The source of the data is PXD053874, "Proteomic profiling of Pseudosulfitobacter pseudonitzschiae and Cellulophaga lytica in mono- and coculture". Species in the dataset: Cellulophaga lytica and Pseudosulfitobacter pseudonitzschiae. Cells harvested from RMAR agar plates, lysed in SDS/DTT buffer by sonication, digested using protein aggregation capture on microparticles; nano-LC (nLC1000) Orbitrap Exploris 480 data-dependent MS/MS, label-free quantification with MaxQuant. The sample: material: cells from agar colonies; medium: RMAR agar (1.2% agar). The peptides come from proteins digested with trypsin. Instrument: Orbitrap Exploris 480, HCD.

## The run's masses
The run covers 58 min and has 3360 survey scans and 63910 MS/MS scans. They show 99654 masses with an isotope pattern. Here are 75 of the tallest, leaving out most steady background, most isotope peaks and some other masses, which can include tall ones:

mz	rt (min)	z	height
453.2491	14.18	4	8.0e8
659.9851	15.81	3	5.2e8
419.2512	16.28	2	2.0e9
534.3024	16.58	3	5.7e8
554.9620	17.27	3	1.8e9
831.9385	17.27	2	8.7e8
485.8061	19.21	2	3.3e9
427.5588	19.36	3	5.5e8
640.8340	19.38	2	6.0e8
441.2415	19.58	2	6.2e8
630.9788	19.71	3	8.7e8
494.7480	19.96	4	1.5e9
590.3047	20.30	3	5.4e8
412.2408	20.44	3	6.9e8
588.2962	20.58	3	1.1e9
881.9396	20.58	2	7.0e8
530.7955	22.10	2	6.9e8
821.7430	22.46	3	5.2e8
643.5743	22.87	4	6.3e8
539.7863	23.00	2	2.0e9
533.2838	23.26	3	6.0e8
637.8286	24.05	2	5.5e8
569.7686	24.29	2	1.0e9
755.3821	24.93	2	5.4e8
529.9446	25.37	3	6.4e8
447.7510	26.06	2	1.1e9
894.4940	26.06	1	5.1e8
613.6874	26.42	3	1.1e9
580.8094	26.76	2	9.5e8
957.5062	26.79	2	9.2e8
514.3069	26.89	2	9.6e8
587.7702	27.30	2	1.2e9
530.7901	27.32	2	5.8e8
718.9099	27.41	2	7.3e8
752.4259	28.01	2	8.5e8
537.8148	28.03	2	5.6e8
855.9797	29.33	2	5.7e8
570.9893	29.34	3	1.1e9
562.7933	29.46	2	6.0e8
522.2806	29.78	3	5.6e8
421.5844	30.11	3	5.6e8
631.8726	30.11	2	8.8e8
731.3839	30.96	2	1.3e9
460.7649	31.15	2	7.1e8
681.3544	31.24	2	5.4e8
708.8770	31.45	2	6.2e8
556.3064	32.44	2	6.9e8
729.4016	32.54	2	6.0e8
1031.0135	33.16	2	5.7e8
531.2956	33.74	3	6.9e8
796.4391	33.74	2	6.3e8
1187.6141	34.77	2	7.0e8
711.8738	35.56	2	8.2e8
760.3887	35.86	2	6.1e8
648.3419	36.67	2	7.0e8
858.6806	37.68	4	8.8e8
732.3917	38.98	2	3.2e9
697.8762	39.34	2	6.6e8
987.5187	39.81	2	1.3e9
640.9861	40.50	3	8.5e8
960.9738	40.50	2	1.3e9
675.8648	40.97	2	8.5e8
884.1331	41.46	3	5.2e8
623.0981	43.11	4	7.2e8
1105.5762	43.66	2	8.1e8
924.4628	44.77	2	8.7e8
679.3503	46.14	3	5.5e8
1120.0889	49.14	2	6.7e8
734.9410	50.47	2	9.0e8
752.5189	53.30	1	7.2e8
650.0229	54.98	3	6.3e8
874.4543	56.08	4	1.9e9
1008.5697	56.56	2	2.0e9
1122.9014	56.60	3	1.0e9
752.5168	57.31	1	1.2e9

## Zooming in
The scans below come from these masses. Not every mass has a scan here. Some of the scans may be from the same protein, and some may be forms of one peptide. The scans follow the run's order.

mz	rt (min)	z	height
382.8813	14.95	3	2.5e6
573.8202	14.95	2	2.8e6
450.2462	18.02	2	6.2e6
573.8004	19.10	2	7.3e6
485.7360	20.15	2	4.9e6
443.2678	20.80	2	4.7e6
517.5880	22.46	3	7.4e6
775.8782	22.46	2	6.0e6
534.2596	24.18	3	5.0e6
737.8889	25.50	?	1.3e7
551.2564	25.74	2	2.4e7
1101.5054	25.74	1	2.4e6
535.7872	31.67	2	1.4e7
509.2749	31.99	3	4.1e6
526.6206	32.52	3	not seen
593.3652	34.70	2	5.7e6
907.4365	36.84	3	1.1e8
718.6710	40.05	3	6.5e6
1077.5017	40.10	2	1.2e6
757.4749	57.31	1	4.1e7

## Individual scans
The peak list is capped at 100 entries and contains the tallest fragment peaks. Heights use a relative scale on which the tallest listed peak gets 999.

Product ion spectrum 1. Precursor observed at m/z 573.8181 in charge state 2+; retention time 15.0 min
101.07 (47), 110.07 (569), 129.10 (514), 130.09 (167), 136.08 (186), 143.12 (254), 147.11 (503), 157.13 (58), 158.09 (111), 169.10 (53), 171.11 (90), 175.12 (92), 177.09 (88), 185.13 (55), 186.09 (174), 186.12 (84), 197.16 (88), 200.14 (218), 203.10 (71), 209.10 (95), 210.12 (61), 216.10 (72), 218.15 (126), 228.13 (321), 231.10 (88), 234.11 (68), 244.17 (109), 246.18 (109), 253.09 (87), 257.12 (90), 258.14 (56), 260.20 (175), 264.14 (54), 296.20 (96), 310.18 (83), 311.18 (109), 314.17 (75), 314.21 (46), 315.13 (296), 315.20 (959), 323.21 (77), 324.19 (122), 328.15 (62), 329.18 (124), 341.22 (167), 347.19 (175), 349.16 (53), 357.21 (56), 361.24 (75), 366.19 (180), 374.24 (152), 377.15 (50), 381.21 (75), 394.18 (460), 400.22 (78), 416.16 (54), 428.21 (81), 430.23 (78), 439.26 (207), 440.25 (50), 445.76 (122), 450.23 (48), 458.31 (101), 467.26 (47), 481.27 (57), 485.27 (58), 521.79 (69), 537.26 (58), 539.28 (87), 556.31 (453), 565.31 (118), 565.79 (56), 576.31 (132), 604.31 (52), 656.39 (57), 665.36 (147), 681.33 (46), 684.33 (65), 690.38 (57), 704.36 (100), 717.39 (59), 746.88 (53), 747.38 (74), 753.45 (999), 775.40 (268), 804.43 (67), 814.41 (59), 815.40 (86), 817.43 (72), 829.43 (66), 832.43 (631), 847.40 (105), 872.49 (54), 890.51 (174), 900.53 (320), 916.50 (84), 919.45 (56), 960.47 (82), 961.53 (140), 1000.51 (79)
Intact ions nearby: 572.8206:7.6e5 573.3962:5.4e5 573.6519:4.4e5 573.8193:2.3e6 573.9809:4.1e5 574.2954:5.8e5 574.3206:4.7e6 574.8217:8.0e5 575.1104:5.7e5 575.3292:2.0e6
First choice: NAAHPLLDPAK
Assignment confidence: 99%
Ions assigned: y7 = 753.45, y3 = 315.20, b8 = 832.43, H immonium = 110.07, y1-H2O = 129.10, y1 = 147.11, b4 = 394.18, y2-H2O = 200.14, int PLLD = 439.26, a4 = 366.19, b2 = 186.09, y8 = 890.51, y1-NH3 = 130.09, y2 = 218.15, y8 2+ = 445.76, precursor-NH3 2+ = 565.31, a2 = 158.09, int AH = 209.10, b3 = 257.12, b8-NH3 = 815.40, b10 = 1000.51, y4 = 430.23, y9 2+ = 481.27, y8-H2O = 872.49, int PA = 169.10, b6 = 604.31, b4-NH3 = 377.15

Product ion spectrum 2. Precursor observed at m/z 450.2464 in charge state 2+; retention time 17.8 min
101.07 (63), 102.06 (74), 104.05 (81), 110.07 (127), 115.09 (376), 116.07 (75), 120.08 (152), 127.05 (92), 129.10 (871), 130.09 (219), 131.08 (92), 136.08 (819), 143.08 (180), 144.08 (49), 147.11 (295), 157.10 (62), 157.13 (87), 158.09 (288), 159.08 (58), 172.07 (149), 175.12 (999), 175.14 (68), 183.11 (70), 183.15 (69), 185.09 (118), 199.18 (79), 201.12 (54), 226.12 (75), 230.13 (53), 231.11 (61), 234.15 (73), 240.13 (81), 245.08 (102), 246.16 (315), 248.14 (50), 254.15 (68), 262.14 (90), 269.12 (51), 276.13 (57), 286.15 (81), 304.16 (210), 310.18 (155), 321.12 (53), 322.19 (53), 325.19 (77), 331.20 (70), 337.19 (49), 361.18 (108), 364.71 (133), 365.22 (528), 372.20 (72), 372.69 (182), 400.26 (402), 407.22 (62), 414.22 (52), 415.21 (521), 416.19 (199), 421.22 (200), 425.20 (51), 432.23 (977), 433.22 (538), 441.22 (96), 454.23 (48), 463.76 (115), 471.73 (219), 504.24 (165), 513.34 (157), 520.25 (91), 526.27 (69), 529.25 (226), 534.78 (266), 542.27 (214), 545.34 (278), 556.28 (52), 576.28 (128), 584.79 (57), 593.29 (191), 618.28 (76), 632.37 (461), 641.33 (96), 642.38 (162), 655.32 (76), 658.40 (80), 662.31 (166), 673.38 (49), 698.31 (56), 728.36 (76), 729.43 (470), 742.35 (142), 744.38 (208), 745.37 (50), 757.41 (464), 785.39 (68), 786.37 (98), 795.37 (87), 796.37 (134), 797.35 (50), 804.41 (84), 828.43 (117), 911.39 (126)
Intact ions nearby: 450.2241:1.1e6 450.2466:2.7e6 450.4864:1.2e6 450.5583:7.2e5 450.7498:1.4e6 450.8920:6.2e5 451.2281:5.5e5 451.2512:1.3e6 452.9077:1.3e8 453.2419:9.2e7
First choice: AADELPGVK
Assignment confidence: 90%
Ions assigned: y1-H2O = 129.10, y7 = 757.41, y4 = 400.26, a2 = 115.09, y1 = 147.11, y1-NH3 = 130.09, b2 = 143.08, y6 = 642.38, y5 = 513.34, E immonium = 102.06

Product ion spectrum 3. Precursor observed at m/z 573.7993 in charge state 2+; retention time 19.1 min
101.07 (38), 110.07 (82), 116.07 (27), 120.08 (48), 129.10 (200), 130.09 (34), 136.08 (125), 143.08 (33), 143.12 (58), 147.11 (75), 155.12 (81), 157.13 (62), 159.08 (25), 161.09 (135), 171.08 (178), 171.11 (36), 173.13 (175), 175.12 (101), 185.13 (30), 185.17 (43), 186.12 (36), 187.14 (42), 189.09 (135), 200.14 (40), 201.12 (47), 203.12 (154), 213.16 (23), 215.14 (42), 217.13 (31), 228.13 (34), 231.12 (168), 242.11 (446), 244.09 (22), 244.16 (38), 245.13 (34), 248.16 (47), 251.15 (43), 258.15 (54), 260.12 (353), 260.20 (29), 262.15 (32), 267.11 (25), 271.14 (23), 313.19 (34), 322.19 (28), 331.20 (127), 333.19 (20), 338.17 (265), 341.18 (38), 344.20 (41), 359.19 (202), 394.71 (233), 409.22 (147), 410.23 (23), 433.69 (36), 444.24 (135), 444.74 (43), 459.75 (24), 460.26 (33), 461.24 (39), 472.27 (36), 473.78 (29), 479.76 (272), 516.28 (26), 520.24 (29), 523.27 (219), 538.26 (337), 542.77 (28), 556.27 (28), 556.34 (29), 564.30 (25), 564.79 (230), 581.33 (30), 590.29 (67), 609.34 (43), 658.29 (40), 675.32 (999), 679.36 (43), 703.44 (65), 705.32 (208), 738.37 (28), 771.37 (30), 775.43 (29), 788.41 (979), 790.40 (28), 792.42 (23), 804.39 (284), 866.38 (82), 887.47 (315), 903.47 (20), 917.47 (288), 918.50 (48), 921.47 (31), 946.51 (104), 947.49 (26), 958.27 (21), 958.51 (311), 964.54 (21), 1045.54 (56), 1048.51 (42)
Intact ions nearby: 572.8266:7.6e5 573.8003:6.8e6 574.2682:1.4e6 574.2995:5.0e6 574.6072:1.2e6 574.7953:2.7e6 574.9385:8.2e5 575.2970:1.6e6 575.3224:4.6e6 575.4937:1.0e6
First choice: TSAVLHEFSR
Assignment confidence: 99%
Ions assigned: y5 = 675.32, y6 = 788.41, b3-H2O = 242.11, b3 = 260.12, y4 = 538.26, y7 = 887.47, y8 = 958.51, y8 2+ = 479.76, y5 2+ = 338.17, y6 2+ = 394.71, precursor-H2O 2+ = 564.79, y9 2+ = 523.27, b4 = 359.19, b2-H2O = 171.08, y3 = 409.22, a2 = 161.09, b2 = 189.09, y7 2+ = 444.24, a4 = 331.20, y1 = 175.12, H immonium = 110.07, int AV-CO = 143.12, y9 = 1045.54, int SAV = 258.15, F immonium = 120.08, int LH = 251.15, b6 = 609.34, int VL-CO = 185.17, y5-NH3 = 658.29, b4-H2O = 341.18, int AV = 171.11, y2-NH3 = 245.13, y2 = 262.15, y6-NH3 = 771.37, int SA = 159.08, int HE = 267.11, int VL = 213.16
Another precursor seems to contribute: VMIVDEQTGR/2 at m/z 574.29, with b2 = 231.12, y3 = 333.19, b3 = 344.20, y5 = 590.29, y6 = 705.32, y7 = 804.39, y8 = 917.47, y9 = 1048.51

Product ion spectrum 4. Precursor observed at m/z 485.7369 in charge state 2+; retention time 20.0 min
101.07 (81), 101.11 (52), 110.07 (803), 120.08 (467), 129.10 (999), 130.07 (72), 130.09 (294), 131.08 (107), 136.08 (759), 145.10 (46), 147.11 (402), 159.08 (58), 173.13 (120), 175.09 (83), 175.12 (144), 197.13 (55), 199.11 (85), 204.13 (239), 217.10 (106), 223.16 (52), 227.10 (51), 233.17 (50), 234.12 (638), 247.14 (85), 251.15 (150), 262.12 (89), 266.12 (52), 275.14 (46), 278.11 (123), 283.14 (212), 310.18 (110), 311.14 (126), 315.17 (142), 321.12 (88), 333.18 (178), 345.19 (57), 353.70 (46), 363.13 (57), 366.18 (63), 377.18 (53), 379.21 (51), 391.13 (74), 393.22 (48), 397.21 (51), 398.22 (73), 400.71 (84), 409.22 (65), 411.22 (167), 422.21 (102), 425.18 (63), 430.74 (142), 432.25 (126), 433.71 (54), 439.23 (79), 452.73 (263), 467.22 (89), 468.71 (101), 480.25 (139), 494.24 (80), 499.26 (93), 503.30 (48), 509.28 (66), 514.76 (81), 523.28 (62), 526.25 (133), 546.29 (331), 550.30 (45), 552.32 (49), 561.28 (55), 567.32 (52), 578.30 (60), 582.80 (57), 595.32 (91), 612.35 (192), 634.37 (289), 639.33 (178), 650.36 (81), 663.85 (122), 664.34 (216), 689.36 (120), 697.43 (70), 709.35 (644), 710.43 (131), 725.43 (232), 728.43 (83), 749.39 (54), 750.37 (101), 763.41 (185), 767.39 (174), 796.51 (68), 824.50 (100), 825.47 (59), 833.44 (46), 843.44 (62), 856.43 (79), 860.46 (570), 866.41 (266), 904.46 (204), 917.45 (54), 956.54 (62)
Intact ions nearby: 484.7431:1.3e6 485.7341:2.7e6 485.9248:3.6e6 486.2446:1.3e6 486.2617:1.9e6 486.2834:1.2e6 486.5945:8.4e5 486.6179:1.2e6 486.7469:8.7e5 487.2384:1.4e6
First choice: NFYNVEGK
Assignment confidence: 99%
Ions assigned: y1-H2O = 129.10, Y immonium = 136.08, y6 = 709.35, a2 = 234.12, F immonium = 120.08, y1 = 147.11, y5 = 546.29, y1-NH3 = 130.09, y2 = 204.13, y3 = 333.18, y3-H2O = 315.17, y4 = 432.25, b2 = 262.12, b3 = 425.18, int YNV = 377.18, K immonium = 101.11
Another precursor seems to contribute: KYFIHQIDTYK/3 at m/z 485.92, with y2 = 310.18, y3 = 411.22, b3 = 439.23, y4 = 526.25, b4 = 552.32, y5 = 639.33, y6 = 767.39, y7 = 904.46

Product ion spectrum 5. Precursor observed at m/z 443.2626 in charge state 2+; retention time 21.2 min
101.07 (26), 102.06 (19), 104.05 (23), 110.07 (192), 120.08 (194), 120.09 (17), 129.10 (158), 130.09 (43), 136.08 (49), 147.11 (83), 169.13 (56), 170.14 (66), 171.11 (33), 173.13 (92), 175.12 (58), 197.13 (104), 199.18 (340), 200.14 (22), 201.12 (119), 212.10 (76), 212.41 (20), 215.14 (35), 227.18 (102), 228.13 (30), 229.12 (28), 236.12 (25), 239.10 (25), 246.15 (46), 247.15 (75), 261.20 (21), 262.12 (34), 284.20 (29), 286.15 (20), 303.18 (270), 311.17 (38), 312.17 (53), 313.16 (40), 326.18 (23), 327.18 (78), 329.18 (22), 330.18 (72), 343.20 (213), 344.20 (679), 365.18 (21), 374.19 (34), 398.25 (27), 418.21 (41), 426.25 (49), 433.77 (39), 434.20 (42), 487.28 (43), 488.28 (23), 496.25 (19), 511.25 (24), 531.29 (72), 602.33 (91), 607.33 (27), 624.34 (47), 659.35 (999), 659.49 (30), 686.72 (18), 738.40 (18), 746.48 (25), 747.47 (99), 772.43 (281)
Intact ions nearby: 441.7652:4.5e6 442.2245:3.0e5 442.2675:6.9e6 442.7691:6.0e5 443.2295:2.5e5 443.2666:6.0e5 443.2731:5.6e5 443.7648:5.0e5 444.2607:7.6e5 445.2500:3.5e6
First choice: ILGALDQR
Assignment confidence: 99%
Ions assigned: y6 = 659.35, a2 = 199.18, y7 = 772.43, y2 = 303.18, int LD-CO = 201.12, b2 = 227.18, y5 = 602.33, y6 2+ = 330.18, y4 = 531.29, y1 = 175.12, y3 = 418.21, int LG = 171.11, b3 = 284.20, int LD = 229.12, Q immonium = 101.07, y2-NH3 = 286.15

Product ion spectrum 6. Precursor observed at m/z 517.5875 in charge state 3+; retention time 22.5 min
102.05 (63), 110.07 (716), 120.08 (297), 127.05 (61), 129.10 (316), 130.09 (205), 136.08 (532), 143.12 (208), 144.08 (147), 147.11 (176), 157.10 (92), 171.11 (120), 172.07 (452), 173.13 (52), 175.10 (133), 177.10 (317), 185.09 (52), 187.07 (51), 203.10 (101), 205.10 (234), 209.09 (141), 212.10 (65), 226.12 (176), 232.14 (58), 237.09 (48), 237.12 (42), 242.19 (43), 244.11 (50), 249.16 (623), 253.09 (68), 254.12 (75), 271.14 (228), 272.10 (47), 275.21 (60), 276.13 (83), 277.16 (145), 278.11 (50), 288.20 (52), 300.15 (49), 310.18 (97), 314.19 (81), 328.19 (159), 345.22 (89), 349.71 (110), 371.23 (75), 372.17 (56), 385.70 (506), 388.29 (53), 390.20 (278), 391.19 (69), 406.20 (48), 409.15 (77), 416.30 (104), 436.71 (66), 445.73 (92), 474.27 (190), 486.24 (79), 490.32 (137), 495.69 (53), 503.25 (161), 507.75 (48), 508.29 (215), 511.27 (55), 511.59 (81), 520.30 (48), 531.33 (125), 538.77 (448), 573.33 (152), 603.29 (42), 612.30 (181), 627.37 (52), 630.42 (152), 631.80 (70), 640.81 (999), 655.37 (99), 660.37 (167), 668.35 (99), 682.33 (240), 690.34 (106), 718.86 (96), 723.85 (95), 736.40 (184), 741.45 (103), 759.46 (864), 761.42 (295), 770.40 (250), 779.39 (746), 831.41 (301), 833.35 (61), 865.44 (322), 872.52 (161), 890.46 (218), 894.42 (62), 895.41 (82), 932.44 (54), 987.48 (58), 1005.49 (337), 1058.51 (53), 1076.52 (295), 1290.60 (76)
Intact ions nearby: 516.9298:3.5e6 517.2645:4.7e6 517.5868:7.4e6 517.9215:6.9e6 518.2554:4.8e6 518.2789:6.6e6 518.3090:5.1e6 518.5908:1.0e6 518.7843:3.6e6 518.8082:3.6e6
First choice: NGVGFADETEDRLK
Assignment confidence: 99%
Ions assigned: y11 2+ = 640.81, b2 = 172.07, y9 2+ = 538.77, y8 = 1005.49, y1-H2O = 129.10, F immonium = 120.08, y6 = 761.42, y9 = 1076.52, b3 = 271.14, y7 = 890.46, y1-NH3 = 130.09, y10 2+ = 612.30, y1 = 147.11, y5 = 660.37, y8 2+ = 503.25, a2 = 144.08, y4 = 531.33, y12 2+ = 690.34, y3 = 416.30, y13 2+ = 718.86, y7 2+ = 445.73, int GFA = 276.13, b3-NH3 = 254.12, y11-H2O 2+ = 631.80, E immonium = 102.05, y8-H2O = 987.48, y9-H2O = 1058.51, y2-H2O = 242.19, y10-H2O 2+ = 603.29
Another precursor seems to contribute: YIEIELKK/2 at m/z 518.31, with y2 = 275.21, b2 = 277.16, y3 = 388.29, b3 = 406.20, y5 = 630.42, y6 = 759.46

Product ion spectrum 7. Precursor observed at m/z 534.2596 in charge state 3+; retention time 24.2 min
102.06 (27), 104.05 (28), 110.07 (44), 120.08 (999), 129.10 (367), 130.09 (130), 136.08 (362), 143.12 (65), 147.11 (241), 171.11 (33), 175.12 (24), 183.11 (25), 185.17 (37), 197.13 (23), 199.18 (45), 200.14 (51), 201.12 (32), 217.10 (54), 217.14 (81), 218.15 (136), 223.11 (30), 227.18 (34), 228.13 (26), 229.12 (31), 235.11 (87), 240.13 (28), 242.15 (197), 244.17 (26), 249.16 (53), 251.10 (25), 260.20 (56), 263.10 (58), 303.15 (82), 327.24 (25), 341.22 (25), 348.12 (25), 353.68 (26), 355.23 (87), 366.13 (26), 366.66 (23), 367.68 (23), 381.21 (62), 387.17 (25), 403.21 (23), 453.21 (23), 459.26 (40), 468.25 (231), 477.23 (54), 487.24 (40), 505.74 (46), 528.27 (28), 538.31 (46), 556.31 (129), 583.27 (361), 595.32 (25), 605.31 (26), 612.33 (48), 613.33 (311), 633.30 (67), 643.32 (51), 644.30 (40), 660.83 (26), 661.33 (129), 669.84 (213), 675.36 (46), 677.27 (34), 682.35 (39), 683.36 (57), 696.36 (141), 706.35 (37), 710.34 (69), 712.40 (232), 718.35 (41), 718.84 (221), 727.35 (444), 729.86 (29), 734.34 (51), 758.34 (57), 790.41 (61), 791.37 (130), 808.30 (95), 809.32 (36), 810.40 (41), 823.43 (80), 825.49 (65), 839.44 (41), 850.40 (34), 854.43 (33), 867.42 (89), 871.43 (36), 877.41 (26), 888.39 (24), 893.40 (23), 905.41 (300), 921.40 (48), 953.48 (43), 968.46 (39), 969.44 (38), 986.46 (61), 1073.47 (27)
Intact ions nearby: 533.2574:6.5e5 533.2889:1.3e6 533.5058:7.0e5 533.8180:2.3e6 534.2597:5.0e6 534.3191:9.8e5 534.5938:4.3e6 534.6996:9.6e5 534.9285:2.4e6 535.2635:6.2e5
First choice: FDDRVTGNLDSYAK
Assignment confidence: 99%
Ions assigned: F immonium = 120.08, y13 2+ = 727.35, y1-H2O = 129.10, Y immonium = 136.08, y5 = 583.27, b8 = 905.41, y1 = 147.11, y4 = 468.25, b13-H2O 2+ = 718.84, y12 2+ = 669.84, y6 = 696.36, y2 = 218.15, b7 = 791.37, y1-NH3 = 130.09, y12-NH3 2+ = 661.33, y8 = 867.42, a2 = 235.11, b5 = 633.30, y3 = 381.21, b2 = 263.10, b6 = 734.34, y2-H2O = 200.14, y11 2+ = 612.33, y7 = 810.40, y13-H2O 2+ = 718.35, y9 = 968.46, a6 = 706.35, y8-NH3 = 850.40, y2-NH3 = 201.12, int LD = 229.12, int SY-CO = 223.11, int NL = 228.13, y12-H2O 2+ = 660.83, int DSY = 366.13, a5 = 605.31, int DSY-H2O = 348.12, int SY = 251.10, b8-NH3 = 888.39, b8 2+ = 453.21, b6 2+ = 367.68
Another precursor seems to contribute: GALLVGPPGTGK/2 at m/z 533.82, with b3 = 242.15, b4 = 355.23, y5 = 459.26, y6 = 556.31, y7 = 613.33, y8 = 712.40

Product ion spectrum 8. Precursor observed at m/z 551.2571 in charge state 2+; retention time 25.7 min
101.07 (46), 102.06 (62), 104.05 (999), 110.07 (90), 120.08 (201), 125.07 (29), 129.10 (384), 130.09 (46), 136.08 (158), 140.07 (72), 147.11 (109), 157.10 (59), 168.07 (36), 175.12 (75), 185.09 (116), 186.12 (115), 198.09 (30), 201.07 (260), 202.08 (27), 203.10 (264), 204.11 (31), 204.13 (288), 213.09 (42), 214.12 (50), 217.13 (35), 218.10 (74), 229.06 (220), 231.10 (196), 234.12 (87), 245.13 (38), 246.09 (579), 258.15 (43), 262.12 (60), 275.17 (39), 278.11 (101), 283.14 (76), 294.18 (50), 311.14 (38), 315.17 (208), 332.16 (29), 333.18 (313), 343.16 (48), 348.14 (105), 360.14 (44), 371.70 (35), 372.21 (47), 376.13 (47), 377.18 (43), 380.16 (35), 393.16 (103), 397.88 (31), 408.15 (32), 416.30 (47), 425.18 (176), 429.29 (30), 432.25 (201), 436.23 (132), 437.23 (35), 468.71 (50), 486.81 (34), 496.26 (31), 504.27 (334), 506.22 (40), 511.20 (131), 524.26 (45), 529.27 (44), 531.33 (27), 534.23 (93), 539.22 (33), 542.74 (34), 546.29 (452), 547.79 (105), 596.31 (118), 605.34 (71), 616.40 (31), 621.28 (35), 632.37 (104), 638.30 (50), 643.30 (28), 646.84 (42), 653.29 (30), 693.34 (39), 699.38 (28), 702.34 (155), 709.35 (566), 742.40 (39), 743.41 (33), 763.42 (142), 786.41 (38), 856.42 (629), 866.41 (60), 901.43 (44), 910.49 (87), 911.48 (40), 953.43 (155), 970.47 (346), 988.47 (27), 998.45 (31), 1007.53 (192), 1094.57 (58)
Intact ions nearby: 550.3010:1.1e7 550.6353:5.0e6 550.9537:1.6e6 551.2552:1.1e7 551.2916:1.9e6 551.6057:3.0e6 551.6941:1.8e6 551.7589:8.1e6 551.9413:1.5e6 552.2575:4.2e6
Against scan 4, the neutral mass is about 131.04 Da heavier. Shared peaks include that scan's y1, y2, y3, y4, y5 and y6. Moved by the same mass: scan 4's b2 to 393.16 (b3 here).
First choice: MNFYNVEGK
Assignment confidence: 99%
Ions assigned: M immonium = 104.05, y7 = 856.42, b2 = 246.09, y6 = 709.35, y5 = 546.29, y1-H2O = 129.10, y8 = 970.47, y3 = 333.18, y2 = 204.13, b2-NH3 = 229.06, y3-H2O = 315.17, F immonium = 120.08, y4 = 432.25, int NFY = 425.18, Y immonium = 136.08, y8-NH3 = 953.43, y2-H2O = 186.12, y1 = 147.11, b3 = 393.16, int YN = 278.11, int NF-CO = 234.12, int FY-CO = 283.14, a2 = 218.10, E immonium = 102.06, int NF = 262.12, int NV = 214.12, int NVE = 343.16, b3-NH3 = 376.13, y1-NH3 = 130.09, int FYNV = 524.26, int YNV = 377.18, int FY = 311.14, precursor-NH3 2+ = 542.74

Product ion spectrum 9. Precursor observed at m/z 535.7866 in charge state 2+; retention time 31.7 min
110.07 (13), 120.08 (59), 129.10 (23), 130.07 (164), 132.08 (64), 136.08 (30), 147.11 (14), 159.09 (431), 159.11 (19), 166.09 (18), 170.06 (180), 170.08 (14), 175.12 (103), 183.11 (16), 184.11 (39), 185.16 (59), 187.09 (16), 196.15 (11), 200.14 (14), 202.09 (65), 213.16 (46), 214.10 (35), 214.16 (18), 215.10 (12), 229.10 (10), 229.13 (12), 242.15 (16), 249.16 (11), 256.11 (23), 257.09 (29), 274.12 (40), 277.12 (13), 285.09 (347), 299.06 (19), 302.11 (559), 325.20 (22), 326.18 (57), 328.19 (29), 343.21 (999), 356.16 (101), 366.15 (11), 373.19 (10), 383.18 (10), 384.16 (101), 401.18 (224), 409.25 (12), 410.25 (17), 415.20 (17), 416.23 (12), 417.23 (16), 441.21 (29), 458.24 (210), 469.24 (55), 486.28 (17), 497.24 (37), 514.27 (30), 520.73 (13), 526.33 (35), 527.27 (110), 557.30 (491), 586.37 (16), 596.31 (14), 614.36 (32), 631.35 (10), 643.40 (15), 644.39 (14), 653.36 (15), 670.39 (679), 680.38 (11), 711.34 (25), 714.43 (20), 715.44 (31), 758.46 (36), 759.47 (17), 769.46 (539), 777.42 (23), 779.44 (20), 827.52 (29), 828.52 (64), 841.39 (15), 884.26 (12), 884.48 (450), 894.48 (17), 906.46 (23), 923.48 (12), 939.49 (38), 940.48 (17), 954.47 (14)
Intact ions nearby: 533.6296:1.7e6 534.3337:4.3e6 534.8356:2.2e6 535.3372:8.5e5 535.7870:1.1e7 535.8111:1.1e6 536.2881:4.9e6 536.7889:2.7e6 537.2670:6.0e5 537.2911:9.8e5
First choice: unknown

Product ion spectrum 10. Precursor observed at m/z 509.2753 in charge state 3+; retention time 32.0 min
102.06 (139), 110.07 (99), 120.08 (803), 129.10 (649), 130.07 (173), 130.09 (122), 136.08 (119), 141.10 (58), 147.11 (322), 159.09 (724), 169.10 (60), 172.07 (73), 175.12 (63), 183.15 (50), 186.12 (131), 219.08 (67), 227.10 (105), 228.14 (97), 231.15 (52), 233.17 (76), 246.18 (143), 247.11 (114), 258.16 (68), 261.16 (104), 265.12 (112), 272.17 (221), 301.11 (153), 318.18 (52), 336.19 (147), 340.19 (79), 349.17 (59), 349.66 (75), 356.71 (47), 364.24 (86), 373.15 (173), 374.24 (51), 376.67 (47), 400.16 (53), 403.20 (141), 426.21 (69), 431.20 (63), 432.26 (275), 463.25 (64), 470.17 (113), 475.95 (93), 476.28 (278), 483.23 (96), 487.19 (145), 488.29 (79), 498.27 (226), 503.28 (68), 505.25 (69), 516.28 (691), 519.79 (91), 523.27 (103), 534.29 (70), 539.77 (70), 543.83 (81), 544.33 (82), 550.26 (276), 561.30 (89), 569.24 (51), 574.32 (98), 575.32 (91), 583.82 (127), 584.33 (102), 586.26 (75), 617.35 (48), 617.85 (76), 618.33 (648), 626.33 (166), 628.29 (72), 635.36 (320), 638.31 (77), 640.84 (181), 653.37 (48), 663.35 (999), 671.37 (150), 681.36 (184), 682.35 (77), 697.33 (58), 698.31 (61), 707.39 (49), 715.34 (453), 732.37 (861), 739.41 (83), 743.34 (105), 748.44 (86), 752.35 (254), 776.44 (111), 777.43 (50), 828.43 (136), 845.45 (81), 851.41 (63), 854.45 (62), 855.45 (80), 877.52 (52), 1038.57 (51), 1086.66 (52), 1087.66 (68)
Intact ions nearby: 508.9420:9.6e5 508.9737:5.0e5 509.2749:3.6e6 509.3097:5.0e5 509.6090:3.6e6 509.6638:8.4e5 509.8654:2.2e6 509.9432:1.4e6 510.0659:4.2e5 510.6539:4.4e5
First choice: IIHFDIDPAEINK isolated at M+1
Assignment confidence: 99%
Ions assigned: F immonium = 120.08, y1-H2O = 129.10, y1 = 147.11, b5 = 626.33, y6 = 671.37, y6 2+ = 336.19, E immonium = 102.06, y1-NH3 = 130.09, y2 = 261.16, H immonium = 110.07, y5 = 574.32, b3 = 364.24, b6 = 739.41, b7 iso1 = 855.45, y4 = 503.28, b7 = 854.45, y3 = 374.24, y6-H2O = 653.37

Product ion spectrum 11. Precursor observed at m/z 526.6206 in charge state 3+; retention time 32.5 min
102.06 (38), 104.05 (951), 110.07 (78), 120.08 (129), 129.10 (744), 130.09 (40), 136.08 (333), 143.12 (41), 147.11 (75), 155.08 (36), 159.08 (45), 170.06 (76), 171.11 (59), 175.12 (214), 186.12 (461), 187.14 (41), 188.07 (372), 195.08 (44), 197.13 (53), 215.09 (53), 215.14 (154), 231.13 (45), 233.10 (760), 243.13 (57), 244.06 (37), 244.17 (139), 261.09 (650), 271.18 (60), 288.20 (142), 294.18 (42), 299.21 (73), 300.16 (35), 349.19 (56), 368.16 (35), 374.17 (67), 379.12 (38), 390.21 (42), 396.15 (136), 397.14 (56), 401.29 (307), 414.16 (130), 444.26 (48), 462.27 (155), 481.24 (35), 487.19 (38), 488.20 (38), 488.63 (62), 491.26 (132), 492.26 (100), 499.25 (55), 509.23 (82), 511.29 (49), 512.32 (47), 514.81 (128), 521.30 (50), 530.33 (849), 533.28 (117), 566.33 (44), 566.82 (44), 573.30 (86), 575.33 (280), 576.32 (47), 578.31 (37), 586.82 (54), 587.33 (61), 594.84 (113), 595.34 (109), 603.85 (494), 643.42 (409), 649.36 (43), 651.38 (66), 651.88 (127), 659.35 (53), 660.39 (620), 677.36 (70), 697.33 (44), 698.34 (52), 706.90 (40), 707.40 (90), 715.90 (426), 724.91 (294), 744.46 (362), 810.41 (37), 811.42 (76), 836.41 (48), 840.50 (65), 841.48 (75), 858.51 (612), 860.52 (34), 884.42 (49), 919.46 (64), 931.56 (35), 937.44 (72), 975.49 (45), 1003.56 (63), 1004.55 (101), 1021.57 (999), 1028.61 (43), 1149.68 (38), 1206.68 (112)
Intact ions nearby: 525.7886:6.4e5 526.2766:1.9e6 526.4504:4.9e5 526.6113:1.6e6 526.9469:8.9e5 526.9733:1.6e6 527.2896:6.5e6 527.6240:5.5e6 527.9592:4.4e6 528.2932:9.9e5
First choice: no confident match

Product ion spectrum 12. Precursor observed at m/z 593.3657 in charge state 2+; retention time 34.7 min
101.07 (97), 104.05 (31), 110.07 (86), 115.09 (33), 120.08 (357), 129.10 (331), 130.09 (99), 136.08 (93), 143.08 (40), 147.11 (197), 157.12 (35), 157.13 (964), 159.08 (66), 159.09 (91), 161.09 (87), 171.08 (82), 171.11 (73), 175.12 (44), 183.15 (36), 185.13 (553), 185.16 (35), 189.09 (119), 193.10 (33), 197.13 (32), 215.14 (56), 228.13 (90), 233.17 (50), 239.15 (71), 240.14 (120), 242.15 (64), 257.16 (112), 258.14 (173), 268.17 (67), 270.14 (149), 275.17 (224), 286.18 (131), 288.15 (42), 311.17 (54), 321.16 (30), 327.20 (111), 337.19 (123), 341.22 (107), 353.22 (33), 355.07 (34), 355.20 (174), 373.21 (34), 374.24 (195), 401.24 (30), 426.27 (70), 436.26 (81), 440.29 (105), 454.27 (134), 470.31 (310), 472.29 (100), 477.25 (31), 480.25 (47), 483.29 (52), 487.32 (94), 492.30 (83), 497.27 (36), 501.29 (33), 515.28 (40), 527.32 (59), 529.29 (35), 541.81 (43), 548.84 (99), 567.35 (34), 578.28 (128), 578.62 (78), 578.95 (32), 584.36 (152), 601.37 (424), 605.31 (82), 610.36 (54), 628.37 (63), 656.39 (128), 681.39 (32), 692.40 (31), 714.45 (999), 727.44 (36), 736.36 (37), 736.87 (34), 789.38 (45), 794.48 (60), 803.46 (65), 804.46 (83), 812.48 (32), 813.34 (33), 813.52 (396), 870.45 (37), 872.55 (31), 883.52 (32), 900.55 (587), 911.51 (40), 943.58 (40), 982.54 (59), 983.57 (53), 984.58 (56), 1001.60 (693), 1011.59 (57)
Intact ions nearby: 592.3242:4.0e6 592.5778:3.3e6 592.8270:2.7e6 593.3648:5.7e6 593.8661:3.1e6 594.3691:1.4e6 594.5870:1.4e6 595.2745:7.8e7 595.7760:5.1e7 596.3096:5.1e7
First choice: ALTSVLNLVQK
Assignment confidence: 99%
Ions assigned: y6 = 714.45, a2 = 157.13, y9 = 1001.60, y8 = 900.55, b2 = 185.13, y5 = 601.37, y7 = 813.52, y1-H2O = 129.10, y2 = 275.17, y1 = 147.11, y3 = 374.24, b4-H2O = 355.20, y2-NH3 = 258.14, precursor-H2O 2+ = 584.36, int TSV-H2O = 270.14, b5-H2O = 454.27, b3 = 286.18, int TS = 189.09, y2-H2O = 257.16, int VLN = 327.20, int VLNL = 440.29, y1-NH3 = 130.09, y10-H2O 2+ = 548.84, Q immonium = 101.07, y4 = 487.32, int LN = 228.13, int TS-CO = 161.09, int TS-H2O = 171.08, b3-H2O = 268.17, b8-H2O = 794.48, int LT = 215.14, y9-NH3 = 984.58, int TSV = 288.15, b6-H2O = 567.35, b4 = 373.21, b7-H2O = 681.39, int LT-H2O = 197.13, y8-NH3 = 883.52, int LTSV = 401.24

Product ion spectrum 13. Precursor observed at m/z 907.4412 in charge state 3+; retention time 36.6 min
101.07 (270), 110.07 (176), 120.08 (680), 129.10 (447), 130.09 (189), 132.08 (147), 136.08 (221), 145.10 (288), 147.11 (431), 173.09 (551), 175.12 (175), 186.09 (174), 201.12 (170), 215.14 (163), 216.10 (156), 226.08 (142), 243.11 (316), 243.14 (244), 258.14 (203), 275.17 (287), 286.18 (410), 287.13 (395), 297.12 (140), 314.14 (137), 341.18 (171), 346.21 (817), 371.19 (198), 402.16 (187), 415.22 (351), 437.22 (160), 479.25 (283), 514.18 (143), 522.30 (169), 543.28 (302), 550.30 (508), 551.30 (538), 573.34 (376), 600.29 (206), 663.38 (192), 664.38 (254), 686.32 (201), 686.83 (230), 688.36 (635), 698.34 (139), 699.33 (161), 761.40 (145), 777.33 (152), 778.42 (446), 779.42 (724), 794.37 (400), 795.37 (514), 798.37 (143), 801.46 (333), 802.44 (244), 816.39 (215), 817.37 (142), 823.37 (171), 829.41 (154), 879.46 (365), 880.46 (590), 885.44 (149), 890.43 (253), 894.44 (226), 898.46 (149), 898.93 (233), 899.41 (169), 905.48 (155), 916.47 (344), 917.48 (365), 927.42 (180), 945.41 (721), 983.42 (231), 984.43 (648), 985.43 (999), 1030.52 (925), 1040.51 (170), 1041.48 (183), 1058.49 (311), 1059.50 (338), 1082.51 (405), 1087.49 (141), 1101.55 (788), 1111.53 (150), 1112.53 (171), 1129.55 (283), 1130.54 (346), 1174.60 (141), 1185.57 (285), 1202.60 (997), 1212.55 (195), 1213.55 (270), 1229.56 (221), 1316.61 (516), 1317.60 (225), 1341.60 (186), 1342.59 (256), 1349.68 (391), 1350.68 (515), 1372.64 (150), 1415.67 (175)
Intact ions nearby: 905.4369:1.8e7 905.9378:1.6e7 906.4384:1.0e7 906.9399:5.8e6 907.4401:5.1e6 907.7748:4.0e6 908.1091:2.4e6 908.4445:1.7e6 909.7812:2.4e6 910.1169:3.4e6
First choice: TALEQGSEELANQFTANDIDNIAQK
Assignment confidence: 99%
Ions assigned: y11 = 1202.60, y9 = 1030.52, y3 = 346.21, y10 = 1101.55, b9 = 945.41, F immonium = 120.08, y6 = 688.36, b2 = 173.09, y12 iso1 = 1350.68, y1-H2O = 129.10, y1 = 147.11, b3 = 286.18, y12 = 1349.68, y5 = 573.34, y16-H2O 2+ = 879.46, y8 iso1 = 917.48, b4 = 415.22, b11 iso1 = 1130.54, y8 = 916.47, b10 iso1 = 1059.50, y7 = 801.46, int NQ = 243.11, b10 = 1058.49, b5 = 543.28, a2 = 145.10, y2 = 275.17, y11-NH3 = 1185.57, b11 = 1129.55, Q immonium = 101.07, int LE = 243.14, b8 = 816.39, b6 = 600.29, y2-NH3 = 258.14, int LEQ = 371.19, y1-NH3 = 130.09, int EQGS = 402.16, b10-NH3 = 1041.48, b9-H2O = 927.42, int QG = 186.09, b11-NH3 = 1112.53, b10-H2O = 1040.51, int LE-CO = 215.14, b11-H2O = 1111.53, y8-H2O = 898.46, b8-H2O = 798.37
Another precursor seems to contribute: TNALVSFGMGGTNYLNR/2 at m/z 907.95, with y1 = 175.12, b2 = 216.10, b3 = 287.13, y8 = 894.44, y10 = 1082.51, y12 = 1316.61, y13 = 1415.67

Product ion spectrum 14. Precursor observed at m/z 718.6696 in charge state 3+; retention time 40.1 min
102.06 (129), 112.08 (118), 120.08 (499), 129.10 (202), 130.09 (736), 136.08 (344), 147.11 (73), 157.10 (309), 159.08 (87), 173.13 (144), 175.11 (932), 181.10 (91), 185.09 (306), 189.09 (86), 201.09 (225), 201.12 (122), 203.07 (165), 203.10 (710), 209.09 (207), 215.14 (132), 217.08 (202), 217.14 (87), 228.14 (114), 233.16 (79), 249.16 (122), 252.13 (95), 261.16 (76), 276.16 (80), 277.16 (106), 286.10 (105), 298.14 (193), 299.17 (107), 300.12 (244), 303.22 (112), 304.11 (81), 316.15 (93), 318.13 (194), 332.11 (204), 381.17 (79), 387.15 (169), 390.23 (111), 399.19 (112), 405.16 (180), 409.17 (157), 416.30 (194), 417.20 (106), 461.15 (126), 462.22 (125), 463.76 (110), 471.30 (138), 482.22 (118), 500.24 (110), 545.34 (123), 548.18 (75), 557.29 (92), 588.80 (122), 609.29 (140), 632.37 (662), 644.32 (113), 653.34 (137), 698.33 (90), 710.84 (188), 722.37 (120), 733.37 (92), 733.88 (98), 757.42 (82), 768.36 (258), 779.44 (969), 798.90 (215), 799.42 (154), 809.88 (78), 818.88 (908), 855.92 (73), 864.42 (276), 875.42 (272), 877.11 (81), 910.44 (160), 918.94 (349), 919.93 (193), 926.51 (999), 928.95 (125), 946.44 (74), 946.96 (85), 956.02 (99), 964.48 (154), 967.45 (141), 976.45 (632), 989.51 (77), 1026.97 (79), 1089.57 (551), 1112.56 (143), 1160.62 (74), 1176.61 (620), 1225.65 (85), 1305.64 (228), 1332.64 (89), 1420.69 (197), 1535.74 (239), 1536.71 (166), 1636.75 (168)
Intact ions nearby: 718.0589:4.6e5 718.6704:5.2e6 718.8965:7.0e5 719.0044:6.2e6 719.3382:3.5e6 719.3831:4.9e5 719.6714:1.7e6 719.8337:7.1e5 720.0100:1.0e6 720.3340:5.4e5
First choice: TTDSLTDDESYFFSELKR
Assignment confidence: 99%
Ions assigned: y7 = 926.51, y6 = 779.44, a2 = 175.11, y13 2+ = 818.88, b2 = 203.10, y5 = 632.37, y16 2+ = 976.45, y9 = 1176.61, y8 = 1089.57, F immonium = 120.08, y15 2+ = 918.94, Y immonium = 136.08, b2-H2O = 185.09, y14 2+ = 875.42, y12 2+ = 768.36, b3-H2O = 300.12, y10 = 1305.64, int TDD = 332.11, int TD = 217.08, y11 = 1420.69, y3 = 416.30, b3 = 318.13, int DSL-H2O = 298.14, y11 2+ = 710.84, b4 = 405.16, b4-H2O = 387.15, y13 = 1636.75, int DS = 203.07, int SL-CO = 173.13, y16-H2O 2+ = 967.45, y10 2+ = 653.34, int LT = 215.14, E immonium = 102.06, int TDDE = 461.15, y4 = 545.34, y9 2+ = 588.80, int SL = 201.12, y10-H2O 2+ = 644.32, y2 = 303.22, y6 2+ = 390.23, b5-H2O = 500.24, y7 2+ = 463.76, int TDSL = 417.20, int TDS-H2O = 286.10, int DSL = 316.15, int TD-CO = 189.09, int TDS = 304.11, y17 2+ = 1026.97, y13-H2O 2+ = 809.88

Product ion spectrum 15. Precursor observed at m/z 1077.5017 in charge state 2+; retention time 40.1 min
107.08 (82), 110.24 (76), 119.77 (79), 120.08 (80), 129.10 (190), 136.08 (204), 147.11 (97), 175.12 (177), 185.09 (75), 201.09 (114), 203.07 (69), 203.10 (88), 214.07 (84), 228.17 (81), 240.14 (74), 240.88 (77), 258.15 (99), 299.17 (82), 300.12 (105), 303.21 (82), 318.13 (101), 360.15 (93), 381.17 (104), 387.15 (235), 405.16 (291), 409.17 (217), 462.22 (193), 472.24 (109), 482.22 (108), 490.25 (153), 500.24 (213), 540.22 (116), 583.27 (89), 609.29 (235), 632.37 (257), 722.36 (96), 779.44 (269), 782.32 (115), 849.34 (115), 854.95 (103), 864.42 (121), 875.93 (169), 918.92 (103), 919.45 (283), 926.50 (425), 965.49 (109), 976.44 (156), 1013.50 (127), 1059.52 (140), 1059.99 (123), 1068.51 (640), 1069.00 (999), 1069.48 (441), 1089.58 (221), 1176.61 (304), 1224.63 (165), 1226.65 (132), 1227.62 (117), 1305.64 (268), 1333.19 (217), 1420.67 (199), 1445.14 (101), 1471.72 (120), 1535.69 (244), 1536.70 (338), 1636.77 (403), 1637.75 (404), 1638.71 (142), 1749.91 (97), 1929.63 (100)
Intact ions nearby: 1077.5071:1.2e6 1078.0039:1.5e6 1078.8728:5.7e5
The same neutral mass as scan 14, at another charge and at about the same time. Recurring here: that scan's y7, y8, y9, y10, y11, y13, y15 2+ and y16 2+.
First choice: TTDSLTDDESYFFSELKR
Assignment confidence: 99%
Ions assigned: precursor-NH3 2+ = 1069.00, precursor-H2O 2+ = 1068.51, y7 = 926.50, y13 = 1636.77, y12 iso1 = 1536.70, y9 = 1176.61, b4 = 405.16, y6 = 779.44, y10 = 1305.64, y5 = 632.37, y12 = 1535.69, b4-H2O = 387.15, y8 = 1089.58, b5-H2O = 500.24, Y immonium = 136.08, y11 = 1420.67, y1 = 175.12, y16 2+ = 976.44, b8 = 849.34, b3-H2O = 300.12, y15 2+ = 918.92, b3 = 318.13, b2 = 203.10, F immonium = 120.08, b2-H2O = 185.09, int DS = 203.07

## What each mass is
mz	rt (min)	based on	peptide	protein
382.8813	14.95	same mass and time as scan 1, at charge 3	NAAHPLLDPAK	DNA mismatch repair protein MutS domain protein (F0RC07)
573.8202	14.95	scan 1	NAAHPLLDPAK	DNA mismatch repair protein MutS domain protein (F0RC07)
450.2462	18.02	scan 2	AADELPGVK	DNA mismatch repair protein MutS domain protein (F0RC07)
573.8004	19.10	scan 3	TSAVLHEFSR	DNA mismatch repair protein MutS domain protein (F0RC07)
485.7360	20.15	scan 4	NFYNVEGK	Glycerophosphoryl diester phosphodiesterase membrane domain-containing protein (F0RCB8)
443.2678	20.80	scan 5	ILGALDQR	DNA mismatch repair protein MutS domain protein (F0RC07)
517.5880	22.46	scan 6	NGVGFADETEDRLK	Glycerophosphoryl diester phosphodiesterase membrane domain-containing protein (F0RCB8)
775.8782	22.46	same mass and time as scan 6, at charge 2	NGVGFADETEDRLK	Glycerophosphoryl diester phosphodiesterase membrane domain-containing protein (F0RCB8)
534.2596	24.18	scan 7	FDDRVTGNLDSYAK	Acetolactate synthase (F0RAY7)
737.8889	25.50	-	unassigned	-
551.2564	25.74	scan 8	MNFYNVEGK	Glycerophosphoryl diester phosphodiesterase membrane domain-containing protein (F0RCB8)
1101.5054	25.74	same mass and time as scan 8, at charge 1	MNFYNVEGK	Glycerophosphoryl diester phosphodiesterase membrane domain-containing protein (F0RCB8)
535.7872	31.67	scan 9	unassigned	-
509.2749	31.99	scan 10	IIHFDIDPAEINK isolated at M+1	Acetolactate synthase (F0RAY7)
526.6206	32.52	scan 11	unassigned	-
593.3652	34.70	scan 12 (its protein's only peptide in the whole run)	ALTSVLNLVQK	Two component, sigma54 specific, transcriptional regulator, Fis family (F0RG37) (rests on one peptide)
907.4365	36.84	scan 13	TALEQGSEELANQFTANDIDNIAQK	DNA mismatch repair protein MutS domain protein (F0RC07)
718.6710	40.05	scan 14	TTDSLTDDESYFFSELKR	DNA mismatch repair protein MutS domain protein (F0RC07)
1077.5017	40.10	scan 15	TTDSLTDDESYFFSELKR	DNA mismatch repair protein MutS domain protein (F0RC07)
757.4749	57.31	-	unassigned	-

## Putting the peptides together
- Scans 1, 2, 3, 5, 13, 14 and 15: 6 peptides of DNA mismatch repair protein MutS domain protein (Celly_1818, F0RC07). These scans cover residues 135-159, 301-318, 394-404, 466-483 and 542-550 of its 590 residues.
- Scans 4, 6 and 8: 3 peptides of Glycerophosphoryl diester phosphodiesterase membrane domain-containing protein (Celly_0763, F0RCB8). These scans cover residues 1-9 and 233-246 of its 253 residues.
- Scans 7 and 10: 2 peptides of Acetolactate synthase (Celly_2747, F0RAY7). These scans cover residues 297-310 and 314-326 of its 577 residues.